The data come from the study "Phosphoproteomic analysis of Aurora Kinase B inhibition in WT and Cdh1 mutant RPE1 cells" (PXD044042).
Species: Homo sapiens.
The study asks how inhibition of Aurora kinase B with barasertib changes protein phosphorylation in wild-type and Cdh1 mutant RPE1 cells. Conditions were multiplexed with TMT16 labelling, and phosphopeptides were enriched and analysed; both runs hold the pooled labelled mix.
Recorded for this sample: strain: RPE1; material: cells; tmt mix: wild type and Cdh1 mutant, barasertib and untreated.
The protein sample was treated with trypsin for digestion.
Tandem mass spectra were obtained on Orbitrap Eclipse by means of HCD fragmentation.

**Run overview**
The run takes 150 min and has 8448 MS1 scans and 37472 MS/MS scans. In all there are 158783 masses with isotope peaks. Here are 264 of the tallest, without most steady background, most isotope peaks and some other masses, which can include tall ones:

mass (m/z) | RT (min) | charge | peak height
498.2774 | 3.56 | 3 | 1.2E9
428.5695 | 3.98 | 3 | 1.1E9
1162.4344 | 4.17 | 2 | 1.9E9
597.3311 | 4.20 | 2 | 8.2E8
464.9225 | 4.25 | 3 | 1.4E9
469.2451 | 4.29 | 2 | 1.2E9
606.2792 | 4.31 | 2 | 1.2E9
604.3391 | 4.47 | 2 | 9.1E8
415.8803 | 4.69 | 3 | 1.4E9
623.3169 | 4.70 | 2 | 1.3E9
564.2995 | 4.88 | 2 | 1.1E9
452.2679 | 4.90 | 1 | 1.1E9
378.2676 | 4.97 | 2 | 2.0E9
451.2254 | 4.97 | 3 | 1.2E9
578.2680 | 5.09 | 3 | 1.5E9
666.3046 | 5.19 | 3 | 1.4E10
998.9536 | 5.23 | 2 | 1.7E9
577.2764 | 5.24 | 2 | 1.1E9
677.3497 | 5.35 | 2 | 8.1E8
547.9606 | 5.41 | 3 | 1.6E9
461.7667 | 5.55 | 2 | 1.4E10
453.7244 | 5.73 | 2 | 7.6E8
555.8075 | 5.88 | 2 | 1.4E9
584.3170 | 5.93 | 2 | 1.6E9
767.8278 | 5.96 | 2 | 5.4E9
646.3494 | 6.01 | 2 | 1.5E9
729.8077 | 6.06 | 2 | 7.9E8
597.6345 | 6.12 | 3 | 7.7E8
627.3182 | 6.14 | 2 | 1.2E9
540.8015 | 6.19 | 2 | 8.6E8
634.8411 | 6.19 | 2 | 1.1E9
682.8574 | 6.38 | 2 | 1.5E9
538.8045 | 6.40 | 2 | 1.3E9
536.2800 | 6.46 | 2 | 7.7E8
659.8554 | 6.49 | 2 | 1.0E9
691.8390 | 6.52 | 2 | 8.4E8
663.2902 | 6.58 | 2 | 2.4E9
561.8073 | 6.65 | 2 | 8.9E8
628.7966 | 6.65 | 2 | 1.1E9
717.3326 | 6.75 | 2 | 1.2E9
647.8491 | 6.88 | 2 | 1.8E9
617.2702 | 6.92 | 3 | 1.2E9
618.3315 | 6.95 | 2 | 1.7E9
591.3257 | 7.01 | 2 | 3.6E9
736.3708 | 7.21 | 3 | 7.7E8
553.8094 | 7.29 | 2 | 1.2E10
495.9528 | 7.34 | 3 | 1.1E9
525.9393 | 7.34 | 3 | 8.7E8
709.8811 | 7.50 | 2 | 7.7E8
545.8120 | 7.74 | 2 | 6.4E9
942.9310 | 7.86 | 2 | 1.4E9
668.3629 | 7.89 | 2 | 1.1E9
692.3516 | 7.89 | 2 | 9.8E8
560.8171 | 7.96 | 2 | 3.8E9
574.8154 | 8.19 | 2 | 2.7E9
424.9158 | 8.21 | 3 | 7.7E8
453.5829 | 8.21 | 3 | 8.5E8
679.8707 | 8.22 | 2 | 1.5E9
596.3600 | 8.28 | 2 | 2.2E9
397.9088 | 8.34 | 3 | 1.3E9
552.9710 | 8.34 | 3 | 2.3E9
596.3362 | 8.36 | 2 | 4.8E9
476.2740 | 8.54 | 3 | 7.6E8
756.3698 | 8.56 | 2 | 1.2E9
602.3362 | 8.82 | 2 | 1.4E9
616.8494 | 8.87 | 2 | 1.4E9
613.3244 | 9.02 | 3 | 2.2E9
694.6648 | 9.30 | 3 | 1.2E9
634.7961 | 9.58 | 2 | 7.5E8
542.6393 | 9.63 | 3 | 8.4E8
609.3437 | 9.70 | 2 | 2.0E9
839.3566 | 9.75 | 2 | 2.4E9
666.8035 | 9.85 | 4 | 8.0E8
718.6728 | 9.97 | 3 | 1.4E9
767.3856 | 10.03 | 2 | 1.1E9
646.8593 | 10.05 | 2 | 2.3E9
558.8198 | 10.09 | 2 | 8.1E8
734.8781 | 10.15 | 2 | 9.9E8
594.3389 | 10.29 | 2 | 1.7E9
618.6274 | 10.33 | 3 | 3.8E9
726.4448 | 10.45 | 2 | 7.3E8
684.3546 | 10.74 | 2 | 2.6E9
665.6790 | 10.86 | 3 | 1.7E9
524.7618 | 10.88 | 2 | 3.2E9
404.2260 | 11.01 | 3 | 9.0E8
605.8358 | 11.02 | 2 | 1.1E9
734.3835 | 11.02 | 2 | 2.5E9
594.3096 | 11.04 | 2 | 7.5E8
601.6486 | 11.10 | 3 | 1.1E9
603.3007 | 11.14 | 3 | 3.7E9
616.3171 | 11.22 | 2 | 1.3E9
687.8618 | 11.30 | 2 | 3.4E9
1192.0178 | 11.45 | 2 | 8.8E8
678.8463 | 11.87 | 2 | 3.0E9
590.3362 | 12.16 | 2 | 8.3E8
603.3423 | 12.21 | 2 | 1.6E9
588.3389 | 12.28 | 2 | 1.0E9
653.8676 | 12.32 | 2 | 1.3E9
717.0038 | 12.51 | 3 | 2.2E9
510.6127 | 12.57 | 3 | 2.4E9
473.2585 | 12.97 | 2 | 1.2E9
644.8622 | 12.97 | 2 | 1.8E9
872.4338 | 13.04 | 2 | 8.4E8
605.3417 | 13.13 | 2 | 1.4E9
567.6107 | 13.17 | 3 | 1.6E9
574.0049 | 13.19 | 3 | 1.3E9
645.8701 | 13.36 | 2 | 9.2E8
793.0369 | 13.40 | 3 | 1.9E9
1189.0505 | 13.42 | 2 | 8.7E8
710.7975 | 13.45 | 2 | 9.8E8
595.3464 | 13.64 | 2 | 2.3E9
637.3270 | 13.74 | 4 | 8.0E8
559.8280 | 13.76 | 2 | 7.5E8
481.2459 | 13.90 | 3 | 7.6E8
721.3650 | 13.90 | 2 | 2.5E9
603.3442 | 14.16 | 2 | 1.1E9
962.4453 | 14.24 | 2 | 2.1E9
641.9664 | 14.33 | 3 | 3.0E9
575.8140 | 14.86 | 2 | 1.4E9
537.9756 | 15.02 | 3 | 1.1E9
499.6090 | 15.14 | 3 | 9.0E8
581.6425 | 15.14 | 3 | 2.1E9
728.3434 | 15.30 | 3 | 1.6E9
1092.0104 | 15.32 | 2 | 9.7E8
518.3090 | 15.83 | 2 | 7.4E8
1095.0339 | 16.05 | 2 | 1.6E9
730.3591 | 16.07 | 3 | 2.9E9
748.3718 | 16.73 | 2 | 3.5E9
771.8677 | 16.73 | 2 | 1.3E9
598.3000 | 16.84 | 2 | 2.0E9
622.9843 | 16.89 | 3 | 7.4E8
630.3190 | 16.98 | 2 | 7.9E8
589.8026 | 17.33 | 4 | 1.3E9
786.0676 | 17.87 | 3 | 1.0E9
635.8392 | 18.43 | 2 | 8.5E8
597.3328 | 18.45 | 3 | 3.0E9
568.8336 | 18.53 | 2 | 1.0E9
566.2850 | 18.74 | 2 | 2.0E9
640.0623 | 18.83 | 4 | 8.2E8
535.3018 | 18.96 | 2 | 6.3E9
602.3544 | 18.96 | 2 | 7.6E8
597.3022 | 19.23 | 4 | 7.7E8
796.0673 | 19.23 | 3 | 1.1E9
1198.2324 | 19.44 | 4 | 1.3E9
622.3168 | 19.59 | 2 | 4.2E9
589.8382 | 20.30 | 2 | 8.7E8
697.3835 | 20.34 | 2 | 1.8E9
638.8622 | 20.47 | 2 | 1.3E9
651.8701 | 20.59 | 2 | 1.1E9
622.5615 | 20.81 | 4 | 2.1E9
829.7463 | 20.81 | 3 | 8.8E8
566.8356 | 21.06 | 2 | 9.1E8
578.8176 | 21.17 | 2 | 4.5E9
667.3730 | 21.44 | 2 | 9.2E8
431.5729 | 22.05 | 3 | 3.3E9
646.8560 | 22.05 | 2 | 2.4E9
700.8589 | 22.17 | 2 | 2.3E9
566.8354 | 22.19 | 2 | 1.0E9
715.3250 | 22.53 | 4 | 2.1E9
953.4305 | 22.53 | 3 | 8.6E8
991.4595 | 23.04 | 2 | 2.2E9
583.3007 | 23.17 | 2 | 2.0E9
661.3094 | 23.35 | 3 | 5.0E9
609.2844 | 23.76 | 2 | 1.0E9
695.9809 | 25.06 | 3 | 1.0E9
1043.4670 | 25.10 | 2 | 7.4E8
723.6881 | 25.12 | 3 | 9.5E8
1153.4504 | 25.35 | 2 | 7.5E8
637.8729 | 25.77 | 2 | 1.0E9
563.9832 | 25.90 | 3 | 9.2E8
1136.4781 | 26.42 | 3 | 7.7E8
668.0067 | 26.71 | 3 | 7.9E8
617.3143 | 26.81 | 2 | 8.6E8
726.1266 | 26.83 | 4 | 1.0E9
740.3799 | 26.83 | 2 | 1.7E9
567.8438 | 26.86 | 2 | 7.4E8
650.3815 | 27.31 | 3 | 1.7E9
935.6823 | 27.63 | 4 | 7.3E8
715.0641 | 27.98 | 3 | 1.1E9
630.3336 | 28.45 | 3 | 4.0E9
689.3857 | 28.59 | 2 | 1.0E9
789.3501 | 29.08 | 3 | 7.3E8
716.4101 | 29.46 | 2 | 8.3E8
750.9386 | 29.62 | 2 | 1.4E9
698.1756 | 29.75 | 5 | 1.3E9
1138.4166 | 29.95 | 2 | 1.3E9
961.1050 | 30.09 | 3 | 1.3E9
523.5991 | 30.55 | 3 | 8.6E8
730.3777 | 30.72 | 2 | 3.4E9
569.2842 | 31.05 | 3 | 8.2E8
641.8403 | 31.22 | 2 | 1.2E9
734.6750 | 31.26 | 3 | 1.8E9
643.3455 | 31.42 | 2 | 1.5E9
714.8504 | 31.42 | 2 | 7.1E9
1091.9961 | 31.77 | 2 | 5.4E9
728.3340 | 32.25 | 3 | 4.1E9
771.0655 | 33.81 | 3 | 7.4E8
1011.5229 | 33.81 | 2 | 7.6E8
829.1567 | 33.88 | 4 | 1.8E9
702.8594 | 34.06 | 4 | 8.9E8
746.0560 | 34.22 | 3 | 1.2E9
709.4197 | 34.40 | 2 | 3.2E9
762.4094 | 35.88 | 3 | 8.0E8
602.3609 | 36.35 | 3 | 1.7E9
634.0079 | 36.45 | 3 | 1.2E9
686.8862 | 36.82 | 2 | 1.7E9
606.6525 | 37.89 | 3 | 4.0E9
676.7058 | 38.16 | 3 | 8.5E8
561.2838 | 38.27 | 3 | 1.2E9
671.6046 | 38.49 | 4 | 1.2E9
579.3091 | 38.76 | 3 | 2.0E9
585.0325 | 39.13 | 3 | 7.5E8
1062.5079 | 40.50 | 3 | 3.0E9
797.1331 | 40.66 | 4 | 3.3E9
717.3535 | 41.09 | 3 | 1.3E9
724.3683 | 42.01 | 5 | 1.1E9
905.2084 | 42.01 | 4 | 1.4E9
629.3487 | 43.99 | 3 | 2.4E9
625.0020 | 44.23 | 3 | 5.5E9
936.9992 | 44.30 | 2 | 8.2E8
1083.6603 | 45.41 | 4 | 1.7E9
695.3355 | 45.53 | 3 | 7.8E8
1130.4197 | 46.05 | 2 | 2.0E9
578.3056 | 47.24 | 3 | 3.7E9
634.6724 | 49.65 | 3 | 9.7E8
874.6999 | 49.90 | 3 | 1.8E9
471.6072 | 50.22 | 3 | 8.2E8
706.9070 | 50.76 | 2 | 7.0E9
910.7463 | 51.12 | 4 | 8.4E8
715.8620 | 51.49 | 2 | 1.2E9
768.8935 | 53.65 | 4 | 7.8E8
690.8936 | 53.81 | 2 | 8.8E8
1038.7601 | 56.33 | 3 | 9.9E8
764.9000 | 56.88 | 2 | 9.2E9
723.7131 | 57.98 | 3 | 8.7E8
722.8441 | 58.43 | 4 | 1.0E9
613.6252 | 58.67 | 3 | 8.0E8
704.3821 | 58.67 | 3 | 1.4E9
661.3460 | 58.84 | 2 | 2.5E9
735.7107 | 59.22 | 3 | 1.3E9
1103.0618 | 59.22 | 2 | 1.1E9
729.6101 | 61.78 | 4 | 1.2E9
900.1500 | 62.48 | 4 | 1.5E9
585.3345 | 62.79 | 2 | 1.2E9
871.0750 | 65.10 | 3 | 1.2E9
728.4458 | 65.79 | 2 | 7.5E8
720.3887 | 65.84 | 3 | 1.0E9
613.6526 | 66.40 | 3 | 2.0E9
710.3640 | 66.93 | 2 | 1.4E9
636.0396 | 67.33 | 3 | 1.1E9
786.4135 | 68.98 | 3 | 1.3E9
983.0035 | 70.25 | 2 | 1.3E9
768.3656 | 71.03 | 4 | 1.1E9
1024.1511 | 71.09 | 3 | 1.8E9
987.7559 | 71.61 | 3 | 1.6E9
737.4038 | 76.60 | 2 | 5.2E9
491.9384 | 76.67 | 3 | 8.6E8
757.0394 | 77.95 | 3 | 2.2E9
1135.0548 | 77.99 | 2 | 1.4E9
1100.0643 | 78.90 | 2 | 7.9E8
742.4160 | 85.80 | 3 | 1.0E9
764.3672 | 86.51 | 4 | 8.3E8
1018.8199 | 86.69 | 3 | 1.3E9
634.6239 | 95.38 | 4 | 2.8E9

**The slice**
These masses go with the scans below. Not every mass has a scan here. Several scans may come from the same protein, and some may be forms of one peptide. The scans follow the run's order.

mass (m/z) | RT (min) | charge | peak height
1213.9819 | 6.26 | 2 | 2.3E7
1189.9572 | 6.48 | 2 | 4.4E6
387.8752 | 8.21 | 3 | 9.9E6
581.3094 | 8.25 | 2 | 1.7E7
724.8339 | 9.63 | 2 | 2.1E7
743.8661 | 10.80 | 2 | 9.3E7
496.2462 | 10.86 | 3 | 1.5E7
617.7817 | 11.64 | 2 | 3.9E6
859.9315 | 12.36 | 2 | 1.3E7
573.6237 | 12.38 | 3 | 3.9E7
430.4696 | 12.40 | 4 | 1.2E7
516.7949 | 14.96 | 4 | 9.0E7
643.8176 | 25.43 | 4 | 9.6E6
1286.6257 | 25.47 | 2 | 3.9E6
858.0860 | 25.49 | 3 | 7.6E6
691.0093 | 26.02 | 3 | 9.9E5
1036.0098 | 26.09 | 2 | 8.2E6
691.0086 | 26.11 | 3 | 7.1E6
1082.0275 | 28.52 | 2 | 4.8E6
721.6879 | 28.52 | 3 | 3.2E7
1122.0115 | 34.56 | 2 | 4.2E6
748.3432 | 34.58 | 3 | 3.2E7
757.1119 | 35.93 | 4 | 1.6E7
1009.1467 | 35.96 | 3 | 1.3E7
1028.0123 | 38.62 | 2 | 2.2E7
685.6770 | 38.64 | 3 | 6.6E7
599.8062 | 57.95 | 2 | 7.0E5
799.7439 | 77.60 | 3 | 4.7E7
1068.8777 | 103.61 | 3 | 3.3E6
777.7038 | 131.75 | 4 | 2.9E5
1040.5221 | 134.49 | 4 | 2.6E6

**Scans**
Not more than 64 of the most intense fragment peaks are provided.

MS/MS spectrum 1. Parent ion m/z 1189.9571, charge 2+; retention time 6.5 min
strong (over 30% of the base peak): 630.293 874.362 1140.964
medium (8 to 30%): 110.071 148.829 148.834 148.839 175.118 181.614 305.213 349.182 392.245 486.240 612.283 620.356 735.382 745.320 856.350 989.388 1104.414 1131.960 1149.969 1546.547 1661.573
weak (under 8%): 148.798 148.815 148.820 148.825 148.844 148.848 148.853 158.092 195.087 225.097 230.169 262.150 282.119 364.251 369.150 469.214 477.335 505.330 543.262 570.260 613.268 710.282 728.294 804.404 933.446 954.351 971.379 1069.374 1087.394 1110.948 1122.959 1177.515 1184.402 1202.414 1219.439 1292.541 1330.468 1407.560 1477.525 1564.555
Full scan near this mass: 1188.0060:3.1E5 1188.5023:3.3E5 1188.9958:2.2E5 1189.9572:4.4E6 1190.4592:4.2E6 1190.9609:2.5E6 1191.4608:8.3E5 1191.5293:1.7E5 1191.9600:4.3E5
Candidate: (tmtpro)-SLDDS(ph)EEDDDEDSGHSSR (0.99)
Peak annotations: 630.293 is y_6 | 1140.964 is precursor-H3PO4²⁺ | 874.362 is y_8 | 989.388 is y_9 | 1104.414 is y_10 | 392.245 is b_1 | 735.382 is b_4 | 620.356 is b_3 | 745.320 is y_7 | 856.350 is y_8-H2O | 349.182 is y_3 | 1546.547 is y_14-H3PO4 | 1661.573 is y_15-H3PO4 | 110.071 is imm H | 612.283 is y_6-H2O | 486.240 is y_4 | 305.213 is intact tag | 175.118 is y_1 | 282.119 is int SGH | 543.262 is y_5 | 804.404 is b_5-H3PO4 | 364.251 is a_1 | 505.330 is b_2 | 262.150 is y_2 | 469.214 is y_4-NH3 | 1219.439 is y_11 | 1407.560 is b_10-H3PO4 | 971.379 is y_9-H2O | 1177.515 is b_8-H3PO4 | 369.150 is int SGHS | 1477.525 is y_13 | 613.268 is y_6-NH3 | 1292.541 is b_9-H3PO4 | 195.087 is int GH | 1330.468 is y_12-H2O | 1202.414 is y_11-NH3 | 1087.394 is y_10-NH3 | 477.335 is a_2 | 225.097 is int HS | 933.446 is b_6-H3PO4 | 728.294 is y_7-NH3 | 158.092 is y_1-NH3

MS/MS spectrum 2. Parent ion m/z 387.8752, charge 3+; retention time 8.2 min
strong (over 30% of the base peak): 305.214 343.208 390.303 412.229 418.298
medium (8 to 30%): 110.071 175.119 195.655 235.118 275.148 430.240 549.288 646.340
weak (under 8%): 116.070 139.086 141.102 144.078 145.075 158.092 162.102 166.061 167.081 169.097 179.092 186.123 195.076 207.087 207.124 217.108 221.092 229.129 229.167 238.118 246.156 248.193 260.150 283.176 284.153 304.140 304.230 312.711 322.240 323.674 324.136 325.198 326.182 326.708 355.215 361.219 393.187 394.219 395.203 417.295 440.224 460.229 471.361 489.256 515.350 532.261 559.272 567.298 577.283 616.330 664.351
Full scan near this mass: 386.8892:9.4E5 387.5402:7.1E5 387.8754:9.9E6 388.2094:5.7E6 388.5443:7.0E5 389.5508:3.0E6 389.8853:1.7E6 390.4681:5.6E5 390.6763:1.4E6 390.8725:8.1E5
Candidate: (tmtpro)-IPHS(ph)PAR (0.99)
Peak annotations: 418.298 is b_1 | 390.303 is a_1 | 343.208 is y_3 | 412.229 is y_4-H3PO4 | 305.214 is intact tag | 235.118 is int PH | 175.119 is y_1 | 549.288 is y_5-H3PO4 | 110.071 is imm H | 646.340 is y_6-H3PO4 | 275.148 is y_5-H3PO4²⁺ | 326.182 is y_3-NH3 | 323.674 is y_6-H3PO4²⁺ | 324.136 is y_5²⁺ | 207.124 is int PH-CO | 158.092 is y_1-NH3 | 515.350 is b_2 | 246.156 is y_2 | 361.219 is b_4-H3PO4²⁺ | 229.129 is y_2-NH3 | 325.198 is y_3-H2O | 169.097 is int PA | 355.215 is precursor-H3PO4³⁺ | 141.102 is int PA-CO | 326.708 is b_3²⁺

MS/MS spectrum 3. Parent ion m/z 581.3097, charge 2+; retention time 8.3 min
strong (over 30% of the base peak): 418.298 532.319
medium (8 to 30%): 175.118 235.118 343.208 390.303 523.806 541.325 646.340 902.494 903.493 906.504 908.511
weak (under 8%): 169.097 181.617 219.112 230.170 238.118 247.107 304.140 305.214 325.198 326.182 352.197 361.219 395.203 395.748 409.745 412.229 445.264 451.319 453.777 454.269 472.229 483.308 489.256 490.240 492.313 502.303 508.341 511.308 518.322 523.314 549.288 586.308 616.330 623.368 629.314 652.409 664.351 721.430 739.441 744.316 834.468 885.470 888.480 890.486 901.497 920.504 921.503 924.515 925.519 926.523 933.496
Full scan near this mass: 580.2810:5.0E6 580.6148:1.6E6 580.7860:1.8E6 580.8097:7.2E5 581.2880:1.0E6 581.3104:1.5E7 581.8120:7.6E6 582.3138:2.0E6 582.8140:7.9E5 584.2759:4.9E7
Same neutral mass as scan 2, in a different charge state and at about the same time. Recurring here: that scan's b_1, y_1 and y_3.
Candidate: (tmtpro)-IPHS(ph)PAR (0.99)
Peak annotations: 532.319 is precursor-H3PO4²⁺ | 418.298 is b_1 | 646.340 is y_6-H3PO4 | 343.208 is y_3 | 390.303 is a_1 | 235.118 is int PH | 175.118 is y_1 | 305.214 is intact tag | 412.229 is y_4-H3PO4 | 721.430 is b_4-H3PO4 | 409.745 is b_5-H3PO4²⁺ | 326.182 is y_3-NH3 | 652.409 is b_3 | 361.219 is b_4-H3PO4²⁺ | 445.264 is b_6-H3PO4²⁺ | 325.198 is y_3-H2O | 744.316 is y_6 | 549.288 is y_5-H3PO4 | 169.097 is int PA

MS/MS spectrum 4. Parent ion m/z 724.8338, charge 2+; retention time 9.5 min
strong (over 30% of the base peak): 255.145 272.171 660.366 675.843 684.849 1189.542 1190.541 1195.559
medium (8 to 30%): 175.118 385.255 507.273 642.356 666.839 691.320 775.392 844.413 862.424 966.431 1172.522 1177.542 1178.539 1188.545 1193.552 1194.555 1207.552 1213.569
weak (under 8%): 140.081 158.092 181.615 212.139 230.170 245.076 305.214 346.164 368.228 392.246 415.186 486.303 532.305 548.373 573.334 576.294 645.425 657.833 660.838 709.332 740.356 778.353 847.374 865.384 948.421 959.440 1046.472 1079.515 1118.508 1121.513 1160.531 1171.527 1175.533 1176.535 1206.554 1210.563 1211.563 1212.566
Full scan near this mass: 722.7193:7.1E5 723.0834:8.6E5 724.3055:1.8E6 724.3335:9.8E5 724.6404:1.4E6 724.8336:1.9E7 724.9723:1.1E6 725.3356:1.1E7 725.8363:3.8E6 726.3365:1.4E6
Candidate: (tmtpro)-SDS(ph)DSSTLPR (0.99)
Peak annotations: 675.843 is precursor-H3PO4²⁺ | 660.366 is y_6 | 255.145 is y_2-NH3 | 272.171 is y_2 | 844.413 is y_8-H3PO4 | 691.320 is b_4-H3PO4 | 175.118 is y_1 | 385.255 is y_3 | 775.392 is y_7 | 507.273 is b_2 | 642.356 is y_6-H2O | 966.431 is b_7-H3PO4 | 573.334 is y_5 | 486.303 is y_4 | 959.440 is y_9-H3PO4 | 392.246 is b_1 | 576.294 is b_3-H3PO4 | 305.214 is intact tag | 778.353 is b_5-H3PO4 | 1079.515 is b_8-H3PO4 | 865.384 is b_6-H3PO4 | 368.228 is y_3-NH3 | 158.092 is y_1-NH3

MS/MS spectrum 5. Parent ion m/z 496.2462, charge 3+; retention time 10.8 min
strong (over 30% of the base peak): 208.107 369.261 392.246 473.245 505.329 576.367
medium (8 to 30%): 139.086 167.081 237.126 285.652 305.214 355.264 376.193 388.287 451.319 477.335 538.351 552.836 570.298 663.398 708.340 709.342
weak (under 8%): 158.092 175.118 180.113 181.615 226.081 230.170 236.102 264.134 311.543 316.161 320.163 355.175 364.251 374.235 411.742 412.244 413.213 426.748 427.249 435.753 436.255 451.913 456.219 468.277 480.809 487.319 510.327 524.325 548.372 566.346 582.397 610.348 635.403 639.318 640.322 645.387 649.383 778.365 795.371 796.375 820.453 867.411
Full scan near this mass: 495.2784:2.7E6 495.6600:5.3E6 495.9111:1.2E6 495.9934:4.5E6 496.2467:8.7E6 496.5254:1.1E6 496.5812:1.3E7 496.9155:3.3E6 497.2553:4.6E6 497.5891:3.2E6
Candidate: (tmtpro)-SLASSS(ph)PPGSGR (0.95)
Peak annotations: 473.245 is y_5 | 505.329 is b_2 | 576.367 is b_3 | 392.246 is b_1 | 305.214 is intact tag | 376.193 is y_4 | 663.398 is b_4 | 570.298 is y_6 | 477.335 is a_2 | 237.126 is y_5²⁺ | 285.652 is y_6²⁺ | 175.118 is y_1 | 456.219 is y_5-NH3 | 487.319 is b_2-H2O | 548.372 is a_3 | 320.163 is y_7-H3PO4²⁺ | 645.387 is b_4-H2O | 635.403 is a_4 | 364.251 is a_1 | 158.092 is y_1-NH3 | 639.318 is y_7-H3PO4

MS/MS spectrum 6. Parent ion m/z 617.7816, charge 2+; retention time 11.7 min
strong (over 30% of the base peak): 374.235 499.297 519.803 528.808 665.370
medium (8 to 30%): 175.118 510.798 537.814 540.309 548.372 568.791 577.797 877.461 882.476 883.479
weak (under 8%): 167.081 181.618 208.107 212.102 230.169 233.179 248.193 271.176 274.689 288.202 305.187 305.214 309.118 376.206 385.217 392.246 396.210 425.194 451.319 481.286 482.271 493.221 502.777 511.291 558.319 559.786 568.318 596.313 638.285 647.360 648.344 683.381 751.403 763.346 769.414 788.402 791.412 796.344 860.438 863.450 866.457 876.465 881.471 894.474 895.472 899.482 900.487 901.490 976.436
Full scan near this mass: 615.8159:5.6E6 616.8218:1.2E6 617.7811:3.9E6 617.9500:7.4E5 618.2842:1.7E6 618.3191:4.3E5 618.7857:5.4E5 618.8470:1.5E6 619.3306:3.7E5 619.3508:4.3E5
Candidate: (tmtpro)-S(ph)PS(ph)PNIR (0.99)
Peak annotations: 499.297 is y_4 | 665.370 is y_6-H3PO4 | 568.791 is precursor-H3PO4²⁺ | 175.118 is y_1 | 638.285 is b_3-H3PO4 | 288.202 is y_2 | 482.271 is y_4-NH3 | 305.214 is intact tag | 271.176 is y_2-NH3 | 385.217 is y_3-NH3 | 481.286 is y_4-H2O | 568.318 is y_5-H3PO4 | 763.346 is y_6

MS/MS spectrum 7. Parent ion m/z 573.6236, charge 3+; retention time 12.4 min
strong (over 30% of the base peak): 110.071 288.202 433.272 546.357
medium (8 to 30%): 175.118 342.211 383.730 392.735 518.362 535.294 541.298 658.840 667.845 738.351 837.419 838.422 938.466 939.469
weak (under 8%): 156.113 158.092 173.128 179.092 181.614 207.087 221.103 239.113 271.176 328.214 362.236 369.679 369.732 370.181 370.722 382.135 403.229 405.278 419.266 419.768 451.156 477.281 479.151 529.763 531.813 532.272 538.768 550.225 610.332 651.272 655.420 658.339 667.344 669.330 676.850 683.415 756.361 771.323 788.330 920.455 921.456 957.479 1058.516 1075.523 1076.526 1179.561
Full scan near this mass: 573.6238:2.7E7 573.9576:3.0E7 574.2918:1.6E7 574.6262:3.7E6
Candidate: (tmtpro)-GALHTVS(ph)HEDIR (0.98)
Peak annotations: 288.202 is y_2 | 546.357 is b_3 | 110.071 is imm H | 433.272 is b_2 | 175.118 is y_1 | 342.211 is b_4²⁺ | 738.351 is y_6-H3PO4 | 938.466 is y_8-H3PO4 | 383.730 is b_5-H2O²⁺ | 837.419 is y_7-H3PO4 | 518.362 is a_3 | 392.735 is b_5²⁺ | 405.278 is a_2 | 362.236 is b_1 | 271.176 is y_2-NH3 | 669.330 is y_5 | 683.415 is b_4 | 403.229 is y_3 | 667.344 is b_10-H3PO4²⁺ | 532.272 is y_4 | 158.092 is y_1-NH3 | 239.113 is int HT | 655.420 is a_4 | 1075.523 is y_9-H3PO4 | 221.103 is int HT-H2O | 382.135 is int HED | 369.679 is y_6-H3PO4²⁺

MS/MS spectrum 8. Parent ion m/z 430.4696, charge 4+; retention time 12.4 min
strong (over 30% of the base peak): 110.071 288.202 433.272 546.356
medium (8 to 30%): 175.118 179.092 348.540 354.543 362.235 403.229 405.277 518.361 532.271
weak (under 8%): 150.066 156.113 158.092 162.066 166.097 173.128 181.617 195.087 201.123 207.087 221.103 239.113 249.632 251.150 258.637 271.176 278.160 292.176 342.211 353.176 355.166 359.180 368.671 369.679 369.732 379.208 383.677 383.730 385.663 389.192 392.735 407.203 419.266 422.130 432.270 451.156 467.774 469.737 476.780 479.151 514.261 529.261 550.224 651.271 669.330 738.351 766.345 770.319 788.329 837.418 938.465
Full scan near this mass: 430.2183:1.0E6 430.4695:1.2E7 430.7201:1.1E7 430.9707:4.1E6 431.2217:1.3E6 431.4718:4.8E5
Same neutral mass as scan 7, in a different charge state and at about the same time. Shared peaks include scan 7's b_3, b_4²⁺, b_5²⁺, y_1, y_2, y_3, y_4 and y_5.
Candidate: (tmtpro)-GALHTVS(ph)HEDIR (0.99)
Peak annotations: 288.202 is y_2 | 110.071 is imm H | 433.272 is b_2 | 546.356 is b_3 | 362.235 is b_1 | 175.118 is y_1 | 405.277 is a_2 | 532.271 is y_4 | 403.229 is y_3 | 518.361 is a_3 | 837.418 is y_7-H3PO4 | 738.351 is y_6-H3PO4 | 938.465 is y_8-H3PO4 | 342.211 is b_4²⁺ | 369.679 is y_6-H3PO4²⁺ | 271.176 is y_2-NH3 | 239.113 is int HT | 173.128 is int TV-CO | 383.730 is b_5-H2O²⁺ | 158.092 is y_1-NH3 | 201.123 is int TV | 392.735 is b_5²⁺ | 469.737 is y_8-H3PO4²⁺ | 514.261 is y_4-H2O | 476.780 is b_7-H3PO4²⁺ | 669.330 is y_5 | 251.150 is int LH | 221.103 is int HT-H2O

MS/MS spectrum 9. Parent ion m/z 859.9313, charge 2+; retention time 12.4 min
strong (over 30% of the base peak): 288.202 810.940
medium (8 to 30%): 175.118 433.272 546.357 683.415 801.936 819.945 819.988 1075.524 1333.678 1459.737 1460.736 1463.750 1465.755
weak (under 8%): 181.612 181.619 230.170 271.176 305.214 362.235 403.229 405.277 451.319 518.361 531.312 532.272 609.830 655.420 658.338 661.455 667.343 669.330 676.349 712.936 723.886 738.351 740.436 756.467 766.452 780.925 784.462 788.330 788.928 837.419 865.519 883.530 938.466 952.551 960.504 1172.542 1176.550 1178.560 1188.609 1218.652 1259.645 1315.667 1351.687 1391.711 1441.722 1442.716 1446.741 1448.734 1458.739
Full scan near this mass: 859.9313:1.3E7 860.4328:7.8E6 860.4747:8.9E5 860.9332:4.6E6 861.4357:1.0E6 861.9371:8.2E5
Same neutral mass as scan 7, in a different charge state and at about the same time. Shared peaks include scan 7's b_2, b_3, b_4, y_1, y_2, y_3, y_4 and y_5.
Candidate: (tmtpro)-GALHTVS(ph)HEDIR (0.99)
Peak annotations: 810.940 is precursor-H3PO4²⁺ | 288.202 is y_2 | 1333.678 is b_10-H3PO4 | 546.357 is b_3 | 1075.524 is y_9-H3PO4 | 175.118 is y_1 | 433.272 is b_2 | 683.415 is b_4 | 938.466 is y_8-H3PO4 | 669.330 is y_5 | 738.351 is y_6-H3PO4 | 667.343 is b_10-H3PO4²⁺ | 784.462 is b_5 | 362.235 is b_1 | 837.419 is y_7-H3PO4 | 1188.609 is y_10-H3PO4 | 403.229 is y_3 | 655.420 is a_4 | 952.551 is b_7-H3PO4 | 883.530 is b_6 | 518.361 is a_3 | 405.277 is a_2 | 271.176 is y_2-NH3 | 1259.645 is y_11-H3PO4 | 305.214 is intact tag | 766.452 is b_5-H2O | 865.519 is b_6-H2O | 723.886 is b_11-H3PO4²⁺ | 1218.652 is b_9-H3PO4 | 609.830 is b_9-H3PO4²⁺ | 756.467 is a_5 | 532.272 is y_4

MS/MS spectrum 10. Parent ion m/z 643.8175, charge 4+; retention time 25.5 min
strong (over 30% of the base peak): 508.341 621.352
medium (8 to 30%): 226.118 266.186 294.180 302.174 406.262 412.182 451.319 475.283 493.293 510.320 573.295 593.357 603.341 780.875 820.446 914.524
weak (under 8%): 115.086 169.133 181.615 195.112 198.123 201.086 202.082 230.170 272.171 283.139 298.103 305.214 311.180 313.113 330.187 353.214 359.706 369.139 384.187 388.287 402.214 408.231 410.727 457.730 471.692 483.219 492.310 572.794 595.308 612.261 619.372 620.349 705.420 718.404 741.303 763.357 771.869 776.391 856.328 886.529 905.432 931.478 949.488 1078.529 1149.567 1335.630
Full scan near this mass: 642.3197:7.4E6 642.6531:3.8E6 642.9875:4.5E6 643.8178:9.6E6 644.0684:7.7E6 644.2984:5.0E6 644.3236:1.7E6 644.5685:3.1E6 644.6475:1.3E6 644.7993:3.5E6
Candidate: (tmtpro)-TSQPPVPQGEAEEDS(ph)QGK(tmtpro) (0.99)
Peak annotations: 621.352 is b_3 | 508.341 is y_2 | 451.319 is y_1 | 226.118 is int QP | 493.293 is b_2 | 914.524 is b_6 | 593.357 is a_3 | 603.341 is b_3-H2O | 780.875 is y_12-H3PO4²⁺ | 294.180 is int PPV | 412.182 is int PQGE | 406.262 is b_1 | 820.446 is y_5-H3PO4 | 475.283 is b_2-H2O | 619.372 is y_3-NH3 | 612.261 is int PQGEAE | 283.139 is int PQG | 886.529 is a_6 | 949.488 is y_6-H3PO4 | 305.214 is intact tag | 483.219 is int PQGEA | 198.123 is int QP-CO | 410.727 is y_5-H3PO4²⁺ | 201.086 is int EA | 1335.630 is y_10-H3PO4 | 1149.567 is y_8-H3PO4 | 705.420 is y_4-H3PO4 | 1078.529 is y_7-H3PO4 | 353.214 is y_4-H3PO4²⁺ | 195.112 is int PP | 718.404 is b_4

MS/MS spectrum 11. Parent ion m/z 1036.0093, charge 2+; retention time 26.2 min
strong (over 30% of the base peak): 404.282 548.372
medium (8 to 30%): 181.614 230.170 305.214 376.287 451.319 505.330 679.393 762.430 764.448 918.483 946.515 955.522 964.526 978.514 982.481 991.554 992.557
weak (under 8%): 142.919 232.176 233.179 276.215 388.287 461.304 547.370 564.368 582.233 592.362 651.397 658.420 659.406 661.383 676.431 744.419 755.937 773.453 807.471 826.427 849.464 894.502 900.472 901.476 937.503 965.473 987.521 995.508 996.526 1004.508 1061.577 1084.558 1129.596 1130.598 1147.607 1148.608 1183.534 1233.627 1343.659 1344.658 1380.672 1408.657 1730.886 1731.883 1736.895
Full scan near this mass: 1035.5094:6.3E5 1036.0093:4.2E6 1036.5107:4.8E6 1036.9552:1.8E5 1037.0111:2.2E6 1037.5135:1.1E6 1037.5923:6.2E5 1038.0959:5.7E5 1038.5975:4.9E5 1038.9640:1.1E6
Candidate: (tmtpro)-VTSSM(ox)SS(ph)PSMQPK(tmtpro) (0.85) / (tmtpro)-VTSSM(ox)S(ph)SPSMQPK(tmtpro) (0.15)
Peak annotations, assuming the first: 548.372 is y_2 | 404.282 is b_1 | 992.557 is y_6 M+1 | 991.554 is y_6 | 305.214 is intact tag | 376.287 is a_1 | 451.319 is y_1 | 505.330 is b_2 | 679.393 is b_4 | 982.481 is b_7-H3PO4 | 762.430 is b_5-CH4SO | 592.362 is b_3 | 659.406 is y_3-NH3 | 658.420 is y_3-H2O | 826.427 is b_5 | 807.471 is y_4 | 676.431 is y_3 | 661.383 is b_4-H2O | 651.397 is a_4 | 849.464 is b_6-CH4SO | 564.368 is a_3 | 1148.608 is y_8-H3PO4 M+1 | 1147.607 is y_8-H3PO4 | 894.502 is y_5

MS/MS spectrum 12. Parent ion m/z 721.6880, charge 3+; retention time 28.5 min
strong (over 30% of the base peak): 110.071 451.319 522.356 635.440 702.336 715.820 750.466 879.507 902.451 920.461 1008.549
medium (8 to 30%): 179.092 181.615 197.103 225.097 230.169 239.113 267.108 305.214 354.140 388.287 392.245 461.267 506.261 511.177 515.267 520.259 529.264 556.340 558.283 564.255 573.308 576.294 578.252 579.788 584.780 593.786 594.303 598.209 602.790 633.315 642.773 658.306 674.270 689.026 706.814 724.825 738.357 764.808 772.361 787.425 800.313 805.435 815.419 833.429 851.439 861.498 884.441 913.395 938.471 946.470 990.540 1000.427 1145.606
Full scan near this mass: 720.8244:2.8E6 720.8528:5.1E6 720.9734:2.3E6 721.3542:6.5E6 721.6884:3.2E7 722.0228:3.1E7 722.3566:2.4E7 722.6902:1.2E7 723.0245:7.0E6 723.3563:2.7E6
Candidate: (tmtpro)-SS(ph)DGSLSHEEDLAK(tmtpro) (0.85) / (tmtpro)-S(ph)SDGSLSHEEDLAK(tmtpro) (0.15)
Peak annotations, assuming the first: 110.071 is imm H | 522.356 is y_2 | 451.319 is y_1 | 715.820 is b_11-H3PO4²⁺ | 879.507 is y_5 | 635.440 is y_3 | 1008.549 is y_6 | 920.461 is b_7-H3PO4 | 750.466 is y_4 | 593.786 is b_9-H3PO4²⁺ | 305.214 is intact tag | 1000.427 is b_7-H2O | 800.313 is b_5-H2O | 225.097 is int SH | 833.429 is b_6-H3PO4 | 576.294 is b_3-H3PO4 | 689.026 is precursor-H3PO4³⁺ | 267.108 is int HE | 529.264 is b_8-H3PO4²⁺ | 511.177 is int HEED | 573.308 is y_7²⁺ | 764.808 is b_11²⁺ | 197.103 is int SH-CO | 354.140 is int SHE | 658.306 is b_10-H3PO4²⁺ | 461.267 is b_2-H3PO4 | 392.245 is b_1 | 1145.606 is y_7 | 861.498 is y_5-H2O | 674.270 is b_3 | 913.395 is b_6-H2O | 578.252 is b_8²⁺ | 642.773 is b_9²⁺ | 990.540 is y_6-H2O | 633.315 is b_4-H3PO4 | 239.113 is int HE-CO | 772.361 is b_12-H3PO4²⁺

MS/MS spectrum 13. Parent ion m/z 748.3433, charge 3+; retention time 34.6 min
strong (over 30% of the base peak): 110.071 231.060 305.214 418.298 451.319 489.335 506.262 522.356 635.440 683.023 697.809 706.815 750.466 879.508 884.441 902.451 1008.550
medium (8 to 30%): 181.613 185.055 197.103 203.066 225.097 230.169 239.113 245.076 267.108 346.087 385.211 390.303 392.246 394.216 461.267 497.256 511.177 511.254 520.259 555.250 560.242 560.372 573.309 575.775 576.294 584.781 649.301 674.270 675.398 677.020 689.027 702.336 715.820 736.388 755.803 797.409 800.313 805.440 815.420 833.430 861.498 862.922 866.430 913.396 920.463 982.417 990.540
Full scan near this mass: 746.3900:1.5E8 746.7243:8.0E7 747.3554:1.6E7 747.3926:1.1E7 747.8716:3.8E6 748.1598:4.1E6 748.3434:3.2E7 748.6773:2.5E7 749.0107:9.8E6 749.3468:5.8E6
Compared with scan 12, the neutral mass is about 79.97 Da heavier. Shared peaks include that scan's b_3, y_1, y_2, y_3, y_4, y_5, y_6 and y_7²⁺.
Candidate: (tmtpro)-SS(ph)DGS(ph)LSHEEDLAK(tmtpro) (0.85) / (tmtpro)-SS(ph)DGSLS(ph)HEEDLAK(tmtpro) (0.10)
Peak annotations, assuming the first: 522.356 is y_2 | 451.319 is y_1 | 110.071 is imm H | 879.508 is y_5 | 635.440 is y_3 | 1008.550 is y_6 | 750.466 is y_4 | 305.214 is intact tag | 755.803 is b_11-H3PO4²⁺ | 576.294 is b_3-H3PO4 | 573.309 is y_7²⁺ | 392.246 is b_1 | 511.177 is int HEED | 800.313 is b_5-H3PO4 | 861.498 is y_5-H2O | 674.270 is b_3 | 461.267 is b_2-H3PO4 | 990.540 is y_6-H2O | 913.396 is b_6-H3PO4 | 736.388 is y_11-H3PO4²⁺

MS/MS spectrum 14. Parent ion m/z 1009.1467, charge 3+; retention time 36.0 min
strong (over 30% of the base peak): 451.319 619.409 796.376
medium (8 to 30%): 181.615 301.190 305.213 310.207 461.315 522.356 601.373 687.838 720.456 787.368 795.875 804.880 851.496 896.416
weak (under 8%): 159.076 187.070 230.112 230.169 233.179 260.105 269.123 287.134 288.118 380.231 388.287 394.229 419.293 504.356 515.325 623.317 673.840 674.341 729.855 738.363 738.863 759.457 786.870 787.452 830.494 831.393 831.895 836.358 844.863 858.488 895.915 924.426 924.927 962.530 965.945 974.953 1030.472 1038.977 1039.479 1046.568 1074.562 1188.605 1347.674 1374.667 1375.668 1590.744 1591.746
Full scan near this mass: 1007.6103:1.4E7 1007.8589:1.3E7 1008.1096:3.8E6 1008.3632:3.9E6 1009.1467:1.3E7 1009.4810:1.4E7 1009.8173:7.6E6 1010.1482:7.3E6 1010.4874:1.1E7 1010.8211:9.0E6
Candidate: (tmtpro)-RAS(ph)WASENGETDAEGTQMTPAK(tmtpro) (0.99)
Peak annotations: 619.409 is y_3 | 451.319 is y_1 | 796.376 is b_12-H3PO4²⁺ M+1 | 720.456 is y_4 | 795.875 is b_12-H3PO4²⁺ | 522.356 is y_2 | 601.373 is b_3-H3PO4 | 896.416 is b_14-H3PO4²⁺ M+1 | 851.496 is y_5 | 310.207 is y_3²⁺ | 461.315 is b_1 | 301.190 is b_3-H3PO4²⁺ | 305.213 is intact tag | 687.838 is b_10-H3PO4²⁺ | 1591.746 is b_12-H3PO4 M+1 | 394.229 is b_4-H3PO4²⁺ | 831.895 is b_13-H3PO4²⁺ M+1 | 787.452 is b_4-H3PO4 | 924.927 is b_15-H3PO4²⁺ M+1 | 844.863 is b_12²⁺ | 738.863 is b_11-H3PO4²⁺ M+1 | 895.915 is b_14-H3PO4²⁺ | 1039.479 is b_17-H3PO4²⁺ M+1 | 836.358 is b_12-NH3²⁺ | 230.112 is int TQ | 1188.605 is b_8-H3PO4 | 1590.744 is b_12-H3PO4 | 974.953 is b_16-H3PO4²⁺ | 269.123 is int GTQ-H2O | 831.393 is b_13-H3PO4²⁺ | 504.356 is a_2 | 924.426 is b_15-H3PO4²⁺ | 159.076 is int AS | 1375.668 is b_10-H3PO4 M+1 | 738.363 is b_11-H3PO4²⁺ | 1074.562 is b_7-H3PO4 | 287.134 is int GTQ | 1374.667 is b_10-H3PO4 | 515.325 is b_2-NH3 | 288.118 is int ASE | 623.317 is b_9-H3PO4²⁺ | 260.105 is int QM | 858.488 is b_5-H3PO4 | 962.530 is y_6-NH3 | 187.070 is int GE | 1038.977 is b_17-H3PO4²⁺

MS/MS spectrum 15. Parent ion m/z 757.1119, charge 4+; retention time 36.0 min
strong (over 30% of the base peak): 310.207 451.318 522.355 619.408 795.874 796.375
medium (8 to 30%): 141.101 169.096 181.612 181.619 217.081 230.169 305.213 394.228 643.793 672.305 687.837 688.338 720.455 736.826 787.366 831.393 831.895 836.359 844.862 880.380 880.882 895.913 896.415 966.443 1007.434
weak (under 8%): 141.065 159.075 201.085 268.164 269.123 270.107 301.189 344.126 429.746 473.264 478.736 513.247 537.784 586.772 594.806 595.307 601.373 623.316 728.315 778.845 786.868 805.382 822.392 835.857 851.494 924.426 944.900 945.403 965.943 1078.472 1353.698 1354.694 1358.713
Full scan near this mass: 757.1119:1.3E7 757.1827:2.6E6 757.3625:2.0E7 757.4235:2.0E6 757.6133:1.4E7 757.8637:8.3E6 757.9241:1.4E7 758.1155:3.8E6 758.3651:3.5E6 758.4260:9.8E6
Same neutral mass as scan 14, at another charge and at about the same time. The peaks in common include that scan's b_12²⁺, y_1, y_2, y_3, y_3²⁺, y_4 and y_5.
Candidate: (tmtpro)-RAS(ph)WASENGETDAEGTQMTPAK(tmtpro) (0.99)
Peak annotations: 619.408 is y_3 | 451.318 is y_1 | 796.375 is b_12-H3PO4²⁺ M+1 | 522.355 is y_2 | 795.874 is b_12-H3PO4²⁺ | 310.207 is y_3²⁺ | 844.862 is b_12²⁺ | 736.826 is b_10²⁺ | 720.455 is y_4 | 896.415 is b_14-H3PO4²⁺ M+1 | 880.882 is b_13²⁺ M+1 | 688.338 is b_10-H3PO4²⁺ M+1 | 831.895 is b_13-H3PO4²⁺ M+1 | 169.096 is int PA | 687.837 is b_10-H3PO4²⁺ | 394.228 is b_4-H3PO4²⁺ | 831.393 is b_13-H3PO4²⁺ | 672.305 is b_9²⁺ | 141.101 is int PA-CO | 643.793 is b_8²⁺ | 836.359 is b_12-H2O²⁺ M+1 | 895.913 is b_14-H3PO4²⁺ | 880.380 is b_13²⁺ | 305.213 is intact tag | 217.081 is int SE | 945.403 is b_14²⁺ M+1 | 924.426 is b_15-H3PO4²⁺ | 301.189 is b_3-H3PO4²⁺ | 623.316 is b_9-H3PO4²⁺ | 478.736 is b_5²⁺ | 595.307 is b_8-H3PO4²⁺ M+1 | 159.075 is int AS | 601.373 is b_3-H3PO4 | 537.784 is b_7-H3PO4²⁺ | 835.857 is b_12-H2O²⁺ | 851.494 is y_5 | 586.772 is b_7²⁺ | 201.085 is int AE | 429.746 is b_5-H3PO4²⁺ | 728.315 is b_10-NH3²⁺ | 944.900 is b_14²⁺ | 141.065 is int AS-H2O | 513.247 is b_6-H2O²⁺ | 594.806 is b_8-H3PO4²⁺ | 473.264 is b_6-H3PO4²⁺

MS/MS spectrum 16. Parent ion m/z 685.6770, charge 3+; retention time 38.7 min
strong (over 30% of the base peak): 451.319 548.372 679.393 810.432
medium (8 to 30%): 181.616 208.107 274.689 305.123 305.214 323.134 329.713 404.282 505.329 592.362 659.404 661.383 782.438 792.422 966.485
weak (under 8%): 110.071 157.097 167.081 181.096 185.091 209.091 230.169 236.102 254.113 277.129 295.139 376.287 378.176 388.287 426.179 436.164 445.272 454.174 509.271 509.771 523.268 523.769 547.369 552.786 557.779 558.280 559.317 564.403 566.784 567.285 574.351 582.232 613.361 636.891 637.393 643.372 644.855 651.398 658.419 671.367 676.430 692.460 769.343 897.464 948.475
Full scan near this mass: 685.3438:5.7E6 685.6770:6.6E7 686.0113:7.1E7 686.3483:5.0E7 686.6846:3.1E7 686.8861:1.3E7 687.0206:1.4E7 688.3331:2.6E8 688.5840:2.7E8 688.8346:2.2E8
Against scan 11, the neutral mass is about 15.99 Da lighter. The peaks in common include that scan's b_1, b_2, b_3, b_4, y_1, y_2 and y_3. Moved by the same mass: scan 11's b_5 to 810.432.
Candidate: (tmtpro)-VTSSMSS(ph)PSMQPK(tmtpro) (0.90) / (tmtpro)-VTSSMSSPS(ph)MQPK(tmtpro) (0.10)
Peak annotations, assuming the first: 548.372 is y_2 | 451.319 is y_1 | 679.393 is b_4 | 810.432 is b_5 | 404.282 is b_1 | 661.383 is b_4-H2O | 274.689 is y_2²⁺ | 966.485 is b_7-H3PO4 | 305.214 is intact tag | 792.422 is b_5-H2O | 659.404 is y_3-NH3 | 592.362 is b_3 | 782.438 is a_5 | 505.329 is b_2 | 167.081 is int PS-H2O | 658.419 is y_3-H2O | 651.398 is a_4 | 376.287 is a_1 | 574.351 is b_3-H2O | 185.091 is int PS | 897.464 is b_6 | 157.097 is int PS-CO | 676.430 is y_3

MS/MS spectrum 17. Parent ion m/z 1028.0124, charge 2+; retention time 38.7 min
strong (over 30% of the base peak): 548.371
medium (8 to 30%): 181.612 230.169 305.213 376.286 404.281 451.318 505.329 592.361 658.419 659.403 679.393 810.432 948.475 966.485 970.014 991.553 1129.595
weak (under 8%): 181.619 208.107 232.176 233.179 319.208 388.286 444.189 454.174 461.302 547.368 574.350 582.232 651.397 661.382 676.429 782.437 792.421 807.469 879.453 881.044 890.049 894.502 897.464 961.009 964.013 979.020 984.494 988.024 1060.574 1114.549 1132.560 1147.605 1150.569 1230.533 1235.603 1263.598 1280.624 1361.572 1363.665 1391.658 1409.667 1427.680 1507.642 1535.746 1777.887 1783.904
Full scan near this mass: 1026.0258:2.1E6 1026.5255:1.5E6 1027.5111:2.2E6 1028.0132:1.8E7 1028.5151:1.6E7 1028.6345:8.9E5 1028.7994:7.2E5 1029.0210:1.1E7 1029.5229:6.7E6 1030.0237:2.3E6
Same neutral mass as scan 16, in a different charge state and at about the same time. The peaks in common include that scan's b_2, b_3, b_4, b_5, b_6, y_1, y_2 and y_3.
Candidate: (tmtpro)-VTSSMSS(ph)PSMQPK(tmtpro) (0.99)
Peak annotations: 548.371 is y_2 | 404.281 is b_1 | 966.485 is b_7-H3PO4 | 810.432 is b_5 | 991.553 is y_6 | 679.393 is b_4 | 305.213 is intact tag | 376.286 is a_1 | 505.329 is b_2 | 451.318 is y_1 | 659.403 is y_3-NH3 | 592.361 is b_3 | 658.419 is y_3-H2O | 979.020 is precursor-H3PO4²⁺ | 661.382 is b_4-H2O | 792.421 is b_5-H2O | 897.464 is b_6 | 782.437 is a_5 | 676.429 is y_3 | 807.469 is y_4 | 1230.533 is b_9-H2O | 1147.605 is y_8-H3PO4 | 651.397 is a_4 | 574.350 is b_3-H2O | 1060.574 is y_7-H3PO4 | 1409.667 is b_11-H3PO4 | 894.502 is y_5 | 879.453 is b_6-H2O | 1361.572 is b_10-H2O | 444.189 is int PSMQ | 1150.569 is b_9-H3PO4 | 1507.642 is b_11

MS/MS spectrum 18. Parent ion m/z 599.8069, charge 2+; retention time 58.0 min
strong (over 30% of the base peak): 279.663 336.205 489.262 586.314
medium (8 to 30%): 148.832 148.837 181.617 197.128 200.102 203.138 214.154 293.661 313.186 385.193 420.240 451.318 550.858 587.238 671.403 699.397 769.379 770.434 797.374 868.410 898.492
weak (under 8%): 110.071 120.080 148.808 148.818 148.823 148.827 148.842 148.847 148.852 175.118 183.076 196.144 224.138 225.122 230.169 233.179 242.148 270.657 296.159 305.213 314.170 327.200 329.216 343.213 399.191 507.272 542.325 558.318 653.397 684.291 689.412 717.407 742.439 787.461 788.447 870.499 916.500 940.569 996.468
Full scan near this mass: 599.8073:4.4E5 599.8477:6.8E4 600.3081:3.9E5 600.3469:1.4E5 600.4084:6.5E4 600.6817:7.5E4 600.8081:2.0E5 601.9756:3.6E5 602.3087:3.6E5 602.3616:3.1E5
Candidate: (tmtpro)-DS(ph)PLAQLA (0.99)
Peak annotations: 489.262 is b_2-H3PO4 | 586.314 is b_3-H3PO4 | 699.397 is b_4-H3PO4 | 797.374 is b_4 | 868.410 is b_5 | 587.238 is b_2 | 770.434 is b_5-H3PO4 | 769.379 is a_4 | 420.240 is b_1 | 313.186 is y_3-H2O | 203.138 is y_2 | 898.492 is b_6-H3PO4 | 305.213 is intact tag | 996.468 is b_6 | 684.291 is b_3 | 314.170 is y_3-NH3

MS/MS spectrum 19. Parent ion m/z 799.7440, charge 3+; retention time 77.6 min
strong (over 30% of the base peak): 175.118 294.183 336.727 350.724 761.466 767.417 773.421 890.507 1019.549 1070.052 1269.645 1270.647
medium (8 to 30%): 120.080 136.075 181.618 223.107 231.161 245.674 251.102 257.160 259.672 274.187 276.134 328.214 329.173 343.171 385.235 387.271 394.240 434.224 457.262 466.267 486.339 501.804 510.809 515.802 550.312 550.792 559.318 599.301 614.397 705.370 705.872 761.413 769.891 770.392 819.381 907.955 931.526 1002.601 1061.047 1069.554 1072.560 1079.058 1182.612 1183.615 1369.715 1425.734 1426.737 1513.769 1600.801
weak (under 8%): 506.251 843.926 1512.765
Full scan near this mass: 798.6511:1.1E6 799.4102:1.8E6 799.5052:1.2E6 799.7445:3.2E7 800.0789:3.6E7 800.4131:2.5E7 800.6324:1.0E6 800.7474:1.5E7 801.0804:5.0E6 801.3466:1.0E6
Candidate: (tmtpro)-RGS(ph)ISSGVSYEEFQVLVR (0.99)
Peak annotations: 294.183 is b_3-H3PO4²⁺ | 1270.647 is y_10 M+1 | 175.118 is y_1 | 1269.645 is y_10 | 890.507 is y_7 | 761.466 is y_6 | 1019.549 is y_8 | 350.724 is b_4-H3PO4²⁺ | 1183.615 is y_9 M+1 | 136.075 is imm Y | 223.107 is int SY-CO | 1182.612 is y_9 | 770.392 is b_12-H3PO4²⁺ M+1 | 466.267 is b_7-H3PO4²⁺ | 614.397 is y_5 | 559.318 is b_9-H3PO4²⁺ | 387.271 is y_3 | 486.339 is y_4 | 705.872 is b_11-H3PO4²⁺ M+1 | 276.134 is int FQ | 769.891 is b_12-H3PO4²⁺ | 120.080 is imm F | 394.240 is b_5-H3PO4²⁺ | 434.224 is b_5-H2O²⁺ | 259.672 is b_2²⁺ | 515.802 is b_8-H3PO4²⁺ | 274.187 is y_2 | 599.301 is b_9-H2O²⁺ | 257.160 is y_2-NH3 | 931.526 is b_7-H3PO4 | 231.161 is b_1²⁺ | 705.370 is b_11-H3PO4²⁺ | 343.171 is b_3²⁺ | 251.102 is int SY | 1425.734 is y_12 | 506.251 is b_7-H2O²⁺ | 1512.765 is y_13

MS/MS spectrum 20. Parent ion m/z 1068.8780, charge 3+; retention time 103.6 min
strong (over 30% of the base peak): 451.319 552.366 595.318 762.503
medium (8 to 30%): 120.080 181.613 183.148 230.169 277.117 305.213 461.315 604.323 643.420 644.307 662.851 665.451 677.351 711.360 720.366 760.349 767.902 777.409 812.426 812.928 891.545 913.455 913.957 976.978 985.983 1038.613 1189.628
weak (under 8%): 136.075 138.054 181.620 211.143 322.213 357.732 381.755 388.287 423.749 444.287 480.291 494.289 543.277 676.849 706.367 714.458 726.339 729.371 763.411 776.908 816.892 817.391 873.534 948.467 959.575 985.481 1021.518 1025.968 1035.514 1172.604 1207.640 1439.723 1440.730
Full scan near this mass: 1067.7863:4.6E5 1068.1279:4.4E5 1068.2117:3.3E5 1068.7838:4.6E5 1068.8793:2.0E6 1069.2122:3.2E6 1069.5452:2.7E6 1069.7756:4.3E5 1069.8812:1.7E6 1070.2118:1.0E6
Candidate: (tmtpro)-RIS(ph)AC(cam)LSDYSLASDSGVFEPLTK(tmtpro) (0.99)
Peak annotations: 762.503 is y_4 | 552.366 is y_2 | 451.319 is y_1 | 595.318 is b_8-H3PO4²⁺ | 720.366 is b_10-H3PO4²⁺ | 1189.628 is b_8-H3PO4 | 913.957 is b_14-H3PO4²⁺ M+1 | 665.451 is y_3 | 760.349 is b_10-H2O²⁺ | 643.420 is b_3-H3PO4 | 120.080 is imm F | 1038.613 is y_6 | 183.148 is int PL-CO | 985.983 is b_16-H3PO4²⁺ M+1 | 644.307 is b_8²⁺ | 777.409 is b_11-H3PO4²⁺ M+1 | 891.545 is y_5 | 812.426 is b_4 | 305.213 is intact tag | 461.315 is b_1 | 677.351 is b_9-H3PO4²⁺ M+1 | 277.117 is int FE | 913.455 is b_14-H3PO4²⁺ | 776.908 is b_11-H3PO4²⁺ | 873.534 is y_5-H2O | 985.481 is b_16-H3PO4²⁺ | 211.143 is int PL | 676.849 is b_9-H3PO4²⁺ | 817.391 is b_11-H2O²⁺ M+1 | 322.213 is b_3-H3PO4²⁺ | 357.732 is b_4-H3PO4²⁺ | 136.075 is imm Y | 381.755 is y_4²⁺ | 494.289 is b_6-H3PO4²⁺ | 543.277 is b_6²⁺ | 714.458 is b_4-H3PO4 | 816.892 is b_11-H2O²⁺ | 1440.730 is b_10-H3PO4 M+1 | 1439.723 is b_10-H3PO4

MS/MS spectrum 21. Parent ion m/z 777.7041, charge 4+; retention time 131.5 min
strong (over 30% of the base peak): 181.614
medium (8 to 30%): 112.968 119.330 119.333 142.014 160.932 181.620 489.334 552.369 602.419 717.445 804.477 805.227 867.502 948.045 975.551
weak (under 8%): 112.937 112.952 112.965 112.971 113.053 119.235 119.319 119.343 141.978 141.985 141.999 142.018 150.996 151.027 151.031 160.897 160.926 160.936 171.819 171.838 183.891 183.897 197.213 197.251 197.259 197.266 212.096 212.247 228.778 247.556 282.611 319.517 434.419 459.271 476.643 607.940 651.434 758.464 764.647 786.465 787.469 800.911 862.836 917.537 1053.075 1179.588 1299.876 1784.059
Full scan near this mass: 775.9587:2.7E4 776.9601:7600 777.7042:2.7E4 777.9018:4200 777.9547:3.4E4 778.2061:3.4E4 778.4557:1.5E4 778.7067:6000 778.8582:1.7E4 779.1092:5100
Candidate: (tmtpro)-ALLDSLQLGPDSLTVHLIHEVTK(tmtpro) (0.90)
Peak annotations: 804.477 is b_5 | 717.445 is b_4 | 552.369 is y_2 | 602.419 is b_3 | 489.334 is b_2 | 975.551 is y_15²⁺ | 917.537 is y_5 | 786.465 is b_5-H2O | 651.434 is y_3 | 459.271 is y_5²⁺

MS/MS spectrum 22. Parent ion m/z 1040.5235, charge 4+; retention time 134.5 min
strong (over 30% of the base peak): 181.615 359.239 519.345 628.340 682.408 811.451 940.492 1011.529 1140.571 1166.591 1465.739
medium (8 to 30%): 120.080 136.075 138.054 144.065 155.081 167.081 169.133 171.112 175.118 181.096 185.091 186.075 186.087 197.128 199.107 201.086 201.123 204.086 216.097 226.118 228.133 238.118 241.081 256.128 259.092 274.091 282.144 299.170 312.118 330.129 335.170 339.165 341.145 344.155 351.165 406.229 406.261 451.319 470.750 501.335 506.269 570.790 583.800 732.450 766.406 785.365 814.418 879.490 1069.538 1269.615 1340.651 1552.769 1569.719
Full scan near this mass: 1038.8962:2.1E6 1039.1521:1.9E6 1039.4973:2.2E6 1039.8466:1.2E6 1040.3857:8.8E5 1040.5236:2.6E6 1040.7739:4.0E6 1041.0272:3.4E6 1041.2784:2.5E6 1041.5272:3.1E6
Candidate: (tmtpro)-TLYEEAEEANDLSQQVANLAISPTTPGPTWPGDALR (0.99)
Peak annotations: 1166.591 is y_11 | 628.340 is y_6 | 811.451 is b_4 | 940.492 is b_5 | 682.408 is b_3 | 359.239 is y_3 | 519.345 is b_2 | 1011.529 is b_6 | 1140.571 is b_7 | 1465.739 is y_14 | 1269.615 is b_8 | 259.092 is int EE | 1552.769 is y_15 | 181.096 is int PT-H2O | 1069.538 is y_10 | 201.086 is int EA | 299.170 is int QVA | 406.261 is b_1 | 814.418 is y_7 | 175.118 is y_1 | 583.800 is y_11²⁺ | 185.091 is int SP | 155.081 is int PG | 241.081 is int EE-H2O | 228.133 is int QV | 1340.651 is b_9 | 136.075 is imm Y | 186.087 is int AN | 199.107 is int PT | 171.112 is int VA | 238.118 is int TPG-H2O | 1569.719 is b_11 | 330.129 is int EEA | 312.118 is int EEA-H2O | 344.155 is int SQQ | 216.097 is int SQ | 341.145 is int PGDA | 501.335 is b_2-H2O | 256.128 is int TPG | 167.081 is int SP-H2O | 201.123 is int LS

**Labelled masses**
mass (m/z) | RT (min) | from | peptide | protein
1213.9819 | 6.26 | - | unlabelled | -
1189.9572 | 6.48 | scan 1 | (tmtpro)-SLDDS(ph)EEDDDEDSGHSSR | PKD2
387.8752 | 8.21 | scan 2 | (tmtpro)-IPHS(ph)PAR | PPFIA1
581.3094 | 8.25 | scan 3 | (tmtpro)-IPHS(ph)PAR | PPFIA1
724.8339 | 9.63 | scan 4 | (tmtpro)-SDS(ph)DSSTLPR | WWC3
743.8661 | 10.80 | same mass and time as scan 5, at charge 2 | (tmtpro)-SLASSS(ph)PPGSGR | PPFIA1
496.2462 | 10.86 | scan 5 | (tmtpro)-SLASSS(ph)PPGSGR | PPFIA1
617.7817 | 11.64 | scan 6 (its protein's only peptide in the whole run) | (tmtpro)-S(ph)PS(ph)PNIR | BCLAF3 (rests on one peptide)
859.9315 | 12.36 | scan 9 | (tmtpro)-GALHTVS(ph)HEDIR | PPFIA1
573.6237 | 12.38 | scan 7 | (tmtpro)-GALHTVS(ph)HEDIR | PPFIA1
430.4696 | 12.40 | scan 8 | (tmtpro)-GALHTVS(ph)HEDIR | PPFIA1
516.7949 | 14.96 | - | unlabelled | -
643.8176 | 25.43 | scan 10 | (tmtpro)-TSQPPVPQGEAEEDS(ph)QGK(tmtpro) | GTF3C1
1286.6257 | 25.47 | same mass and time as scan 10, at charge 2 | (tmtpro)-TSQPPVPQGEAEEDS(ph)QGK(tmtpro) | GTF3C1
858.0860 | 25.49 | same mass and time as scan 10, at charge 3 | (tmtpro)-TSQPPVPQGEAEEDS(ph)QGK(tmtpro) | GTF3C1
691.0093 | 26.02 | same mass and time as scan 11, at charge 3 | (tmtpro)-VTSSM(ox)SS(ph)PSMQPK(tmtpro) (site uncertain) | PPFIA1
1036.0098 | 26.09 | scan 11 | (tmtpro)-VTSSM(ox)SS(ph)PSMQPK(tmtpro) (site uncertain) | PPFIA1
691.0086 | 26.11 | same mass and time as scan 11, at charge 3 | (tmtpro)-VTSSM(ox)SS(ph)PSMQPK(tmtpro) (site uncertain) | PPFIA1
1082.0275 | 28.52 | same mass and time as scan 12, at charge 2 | (tmtpro)-SS(ph)DGSLSHEEDLAK(tmtpro) (site uncertain) | PPFIA1
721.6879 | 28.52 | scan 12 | (tmtpro)-SS(ph)DGSLSHEEDLAK(tmtpro) (site uncertain) | PPFIA1
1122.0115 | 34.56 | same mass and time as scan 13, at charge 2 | (tmtpro)-SS(ph)DGS(ph)LSHEEDLAK(tmtpro) (site uncertain) | PPFIA1
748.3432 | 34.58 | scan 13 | (tmtpro)-SS(ph)DGS(ph)LSHEEDLAK(tmtpro) (site uncertain) | PPFIA1
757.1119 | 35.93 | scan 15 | (tmtpro)-RAS(ph)WASENGETDAEGTQMTPAK(tmtpro) | GTF3C1
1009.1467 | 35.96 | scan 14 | (tmtpro)-RAS(ph)WASENGETDAEGTQMTPAK(tmtpro) | GTF3C1
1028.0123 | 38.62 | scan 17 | (tmtpro)-VTSSMSS(ph)PSMQPK(tmtpro) | PPFIA1
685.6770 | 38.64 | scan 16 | (tmtpro)-VTSSMSS(ph)PSMQPK(tmtpro) (site uncertain) | PPFIA1
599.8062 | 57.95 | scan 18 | (tmtpro)-DS(ph)PLAQLA | WWC3
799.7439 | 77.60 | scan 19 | (tmtpro)-RGS(ph)ISSGVSYEEFQVLVR | PKD2
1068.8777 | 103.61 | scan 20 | (tmtpro)-RIS(ph)AC(cam)LSDYSLASDSGVFEPLTK(tmtpro) | WWC3
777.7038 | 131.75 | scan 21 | (tmtpro)-ALLDSLQLGPDSLTVHLIHEVTK(tmtpro) | GANAB
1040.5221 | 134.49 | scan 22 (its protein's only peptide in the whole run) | (tmtpro)-TLYEEAEEANDLSQQVANLAISPTTPGPTWPGDALR | NCDN (rests on one peptide)

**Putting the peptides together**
- Scans 1 and 19: 2 peptides of Polycystin-2 (PKD2, Q13563). These scans cover residues 808-825 and 827-844 of its 968 residues.
- Scans 2, 3, 5, 7, 8, 9, 11, 12, 13, 16 and 17: 5 peptides of Liprin-alpha-1 (PPFIA1, Q13136). These scans cover residues 238-251, 688-699, 705-711, 757-768 and 1166-1178 of its 1202 residues.
- Scans 4, 18 and 20: 3 peptides of Protein WWC3 (WWC3, Q9ULE0). These scans cover residues 602-609, 685-707 and 1049-1058 of its 1216 residues.
- Scans 10, 14 and 15: 2 peptides of General transcription factor 3C polypeptide 1 (GTF3C1, Q12789). These scans cover residues 725-742 and 1863-1884 of its 2109 residues.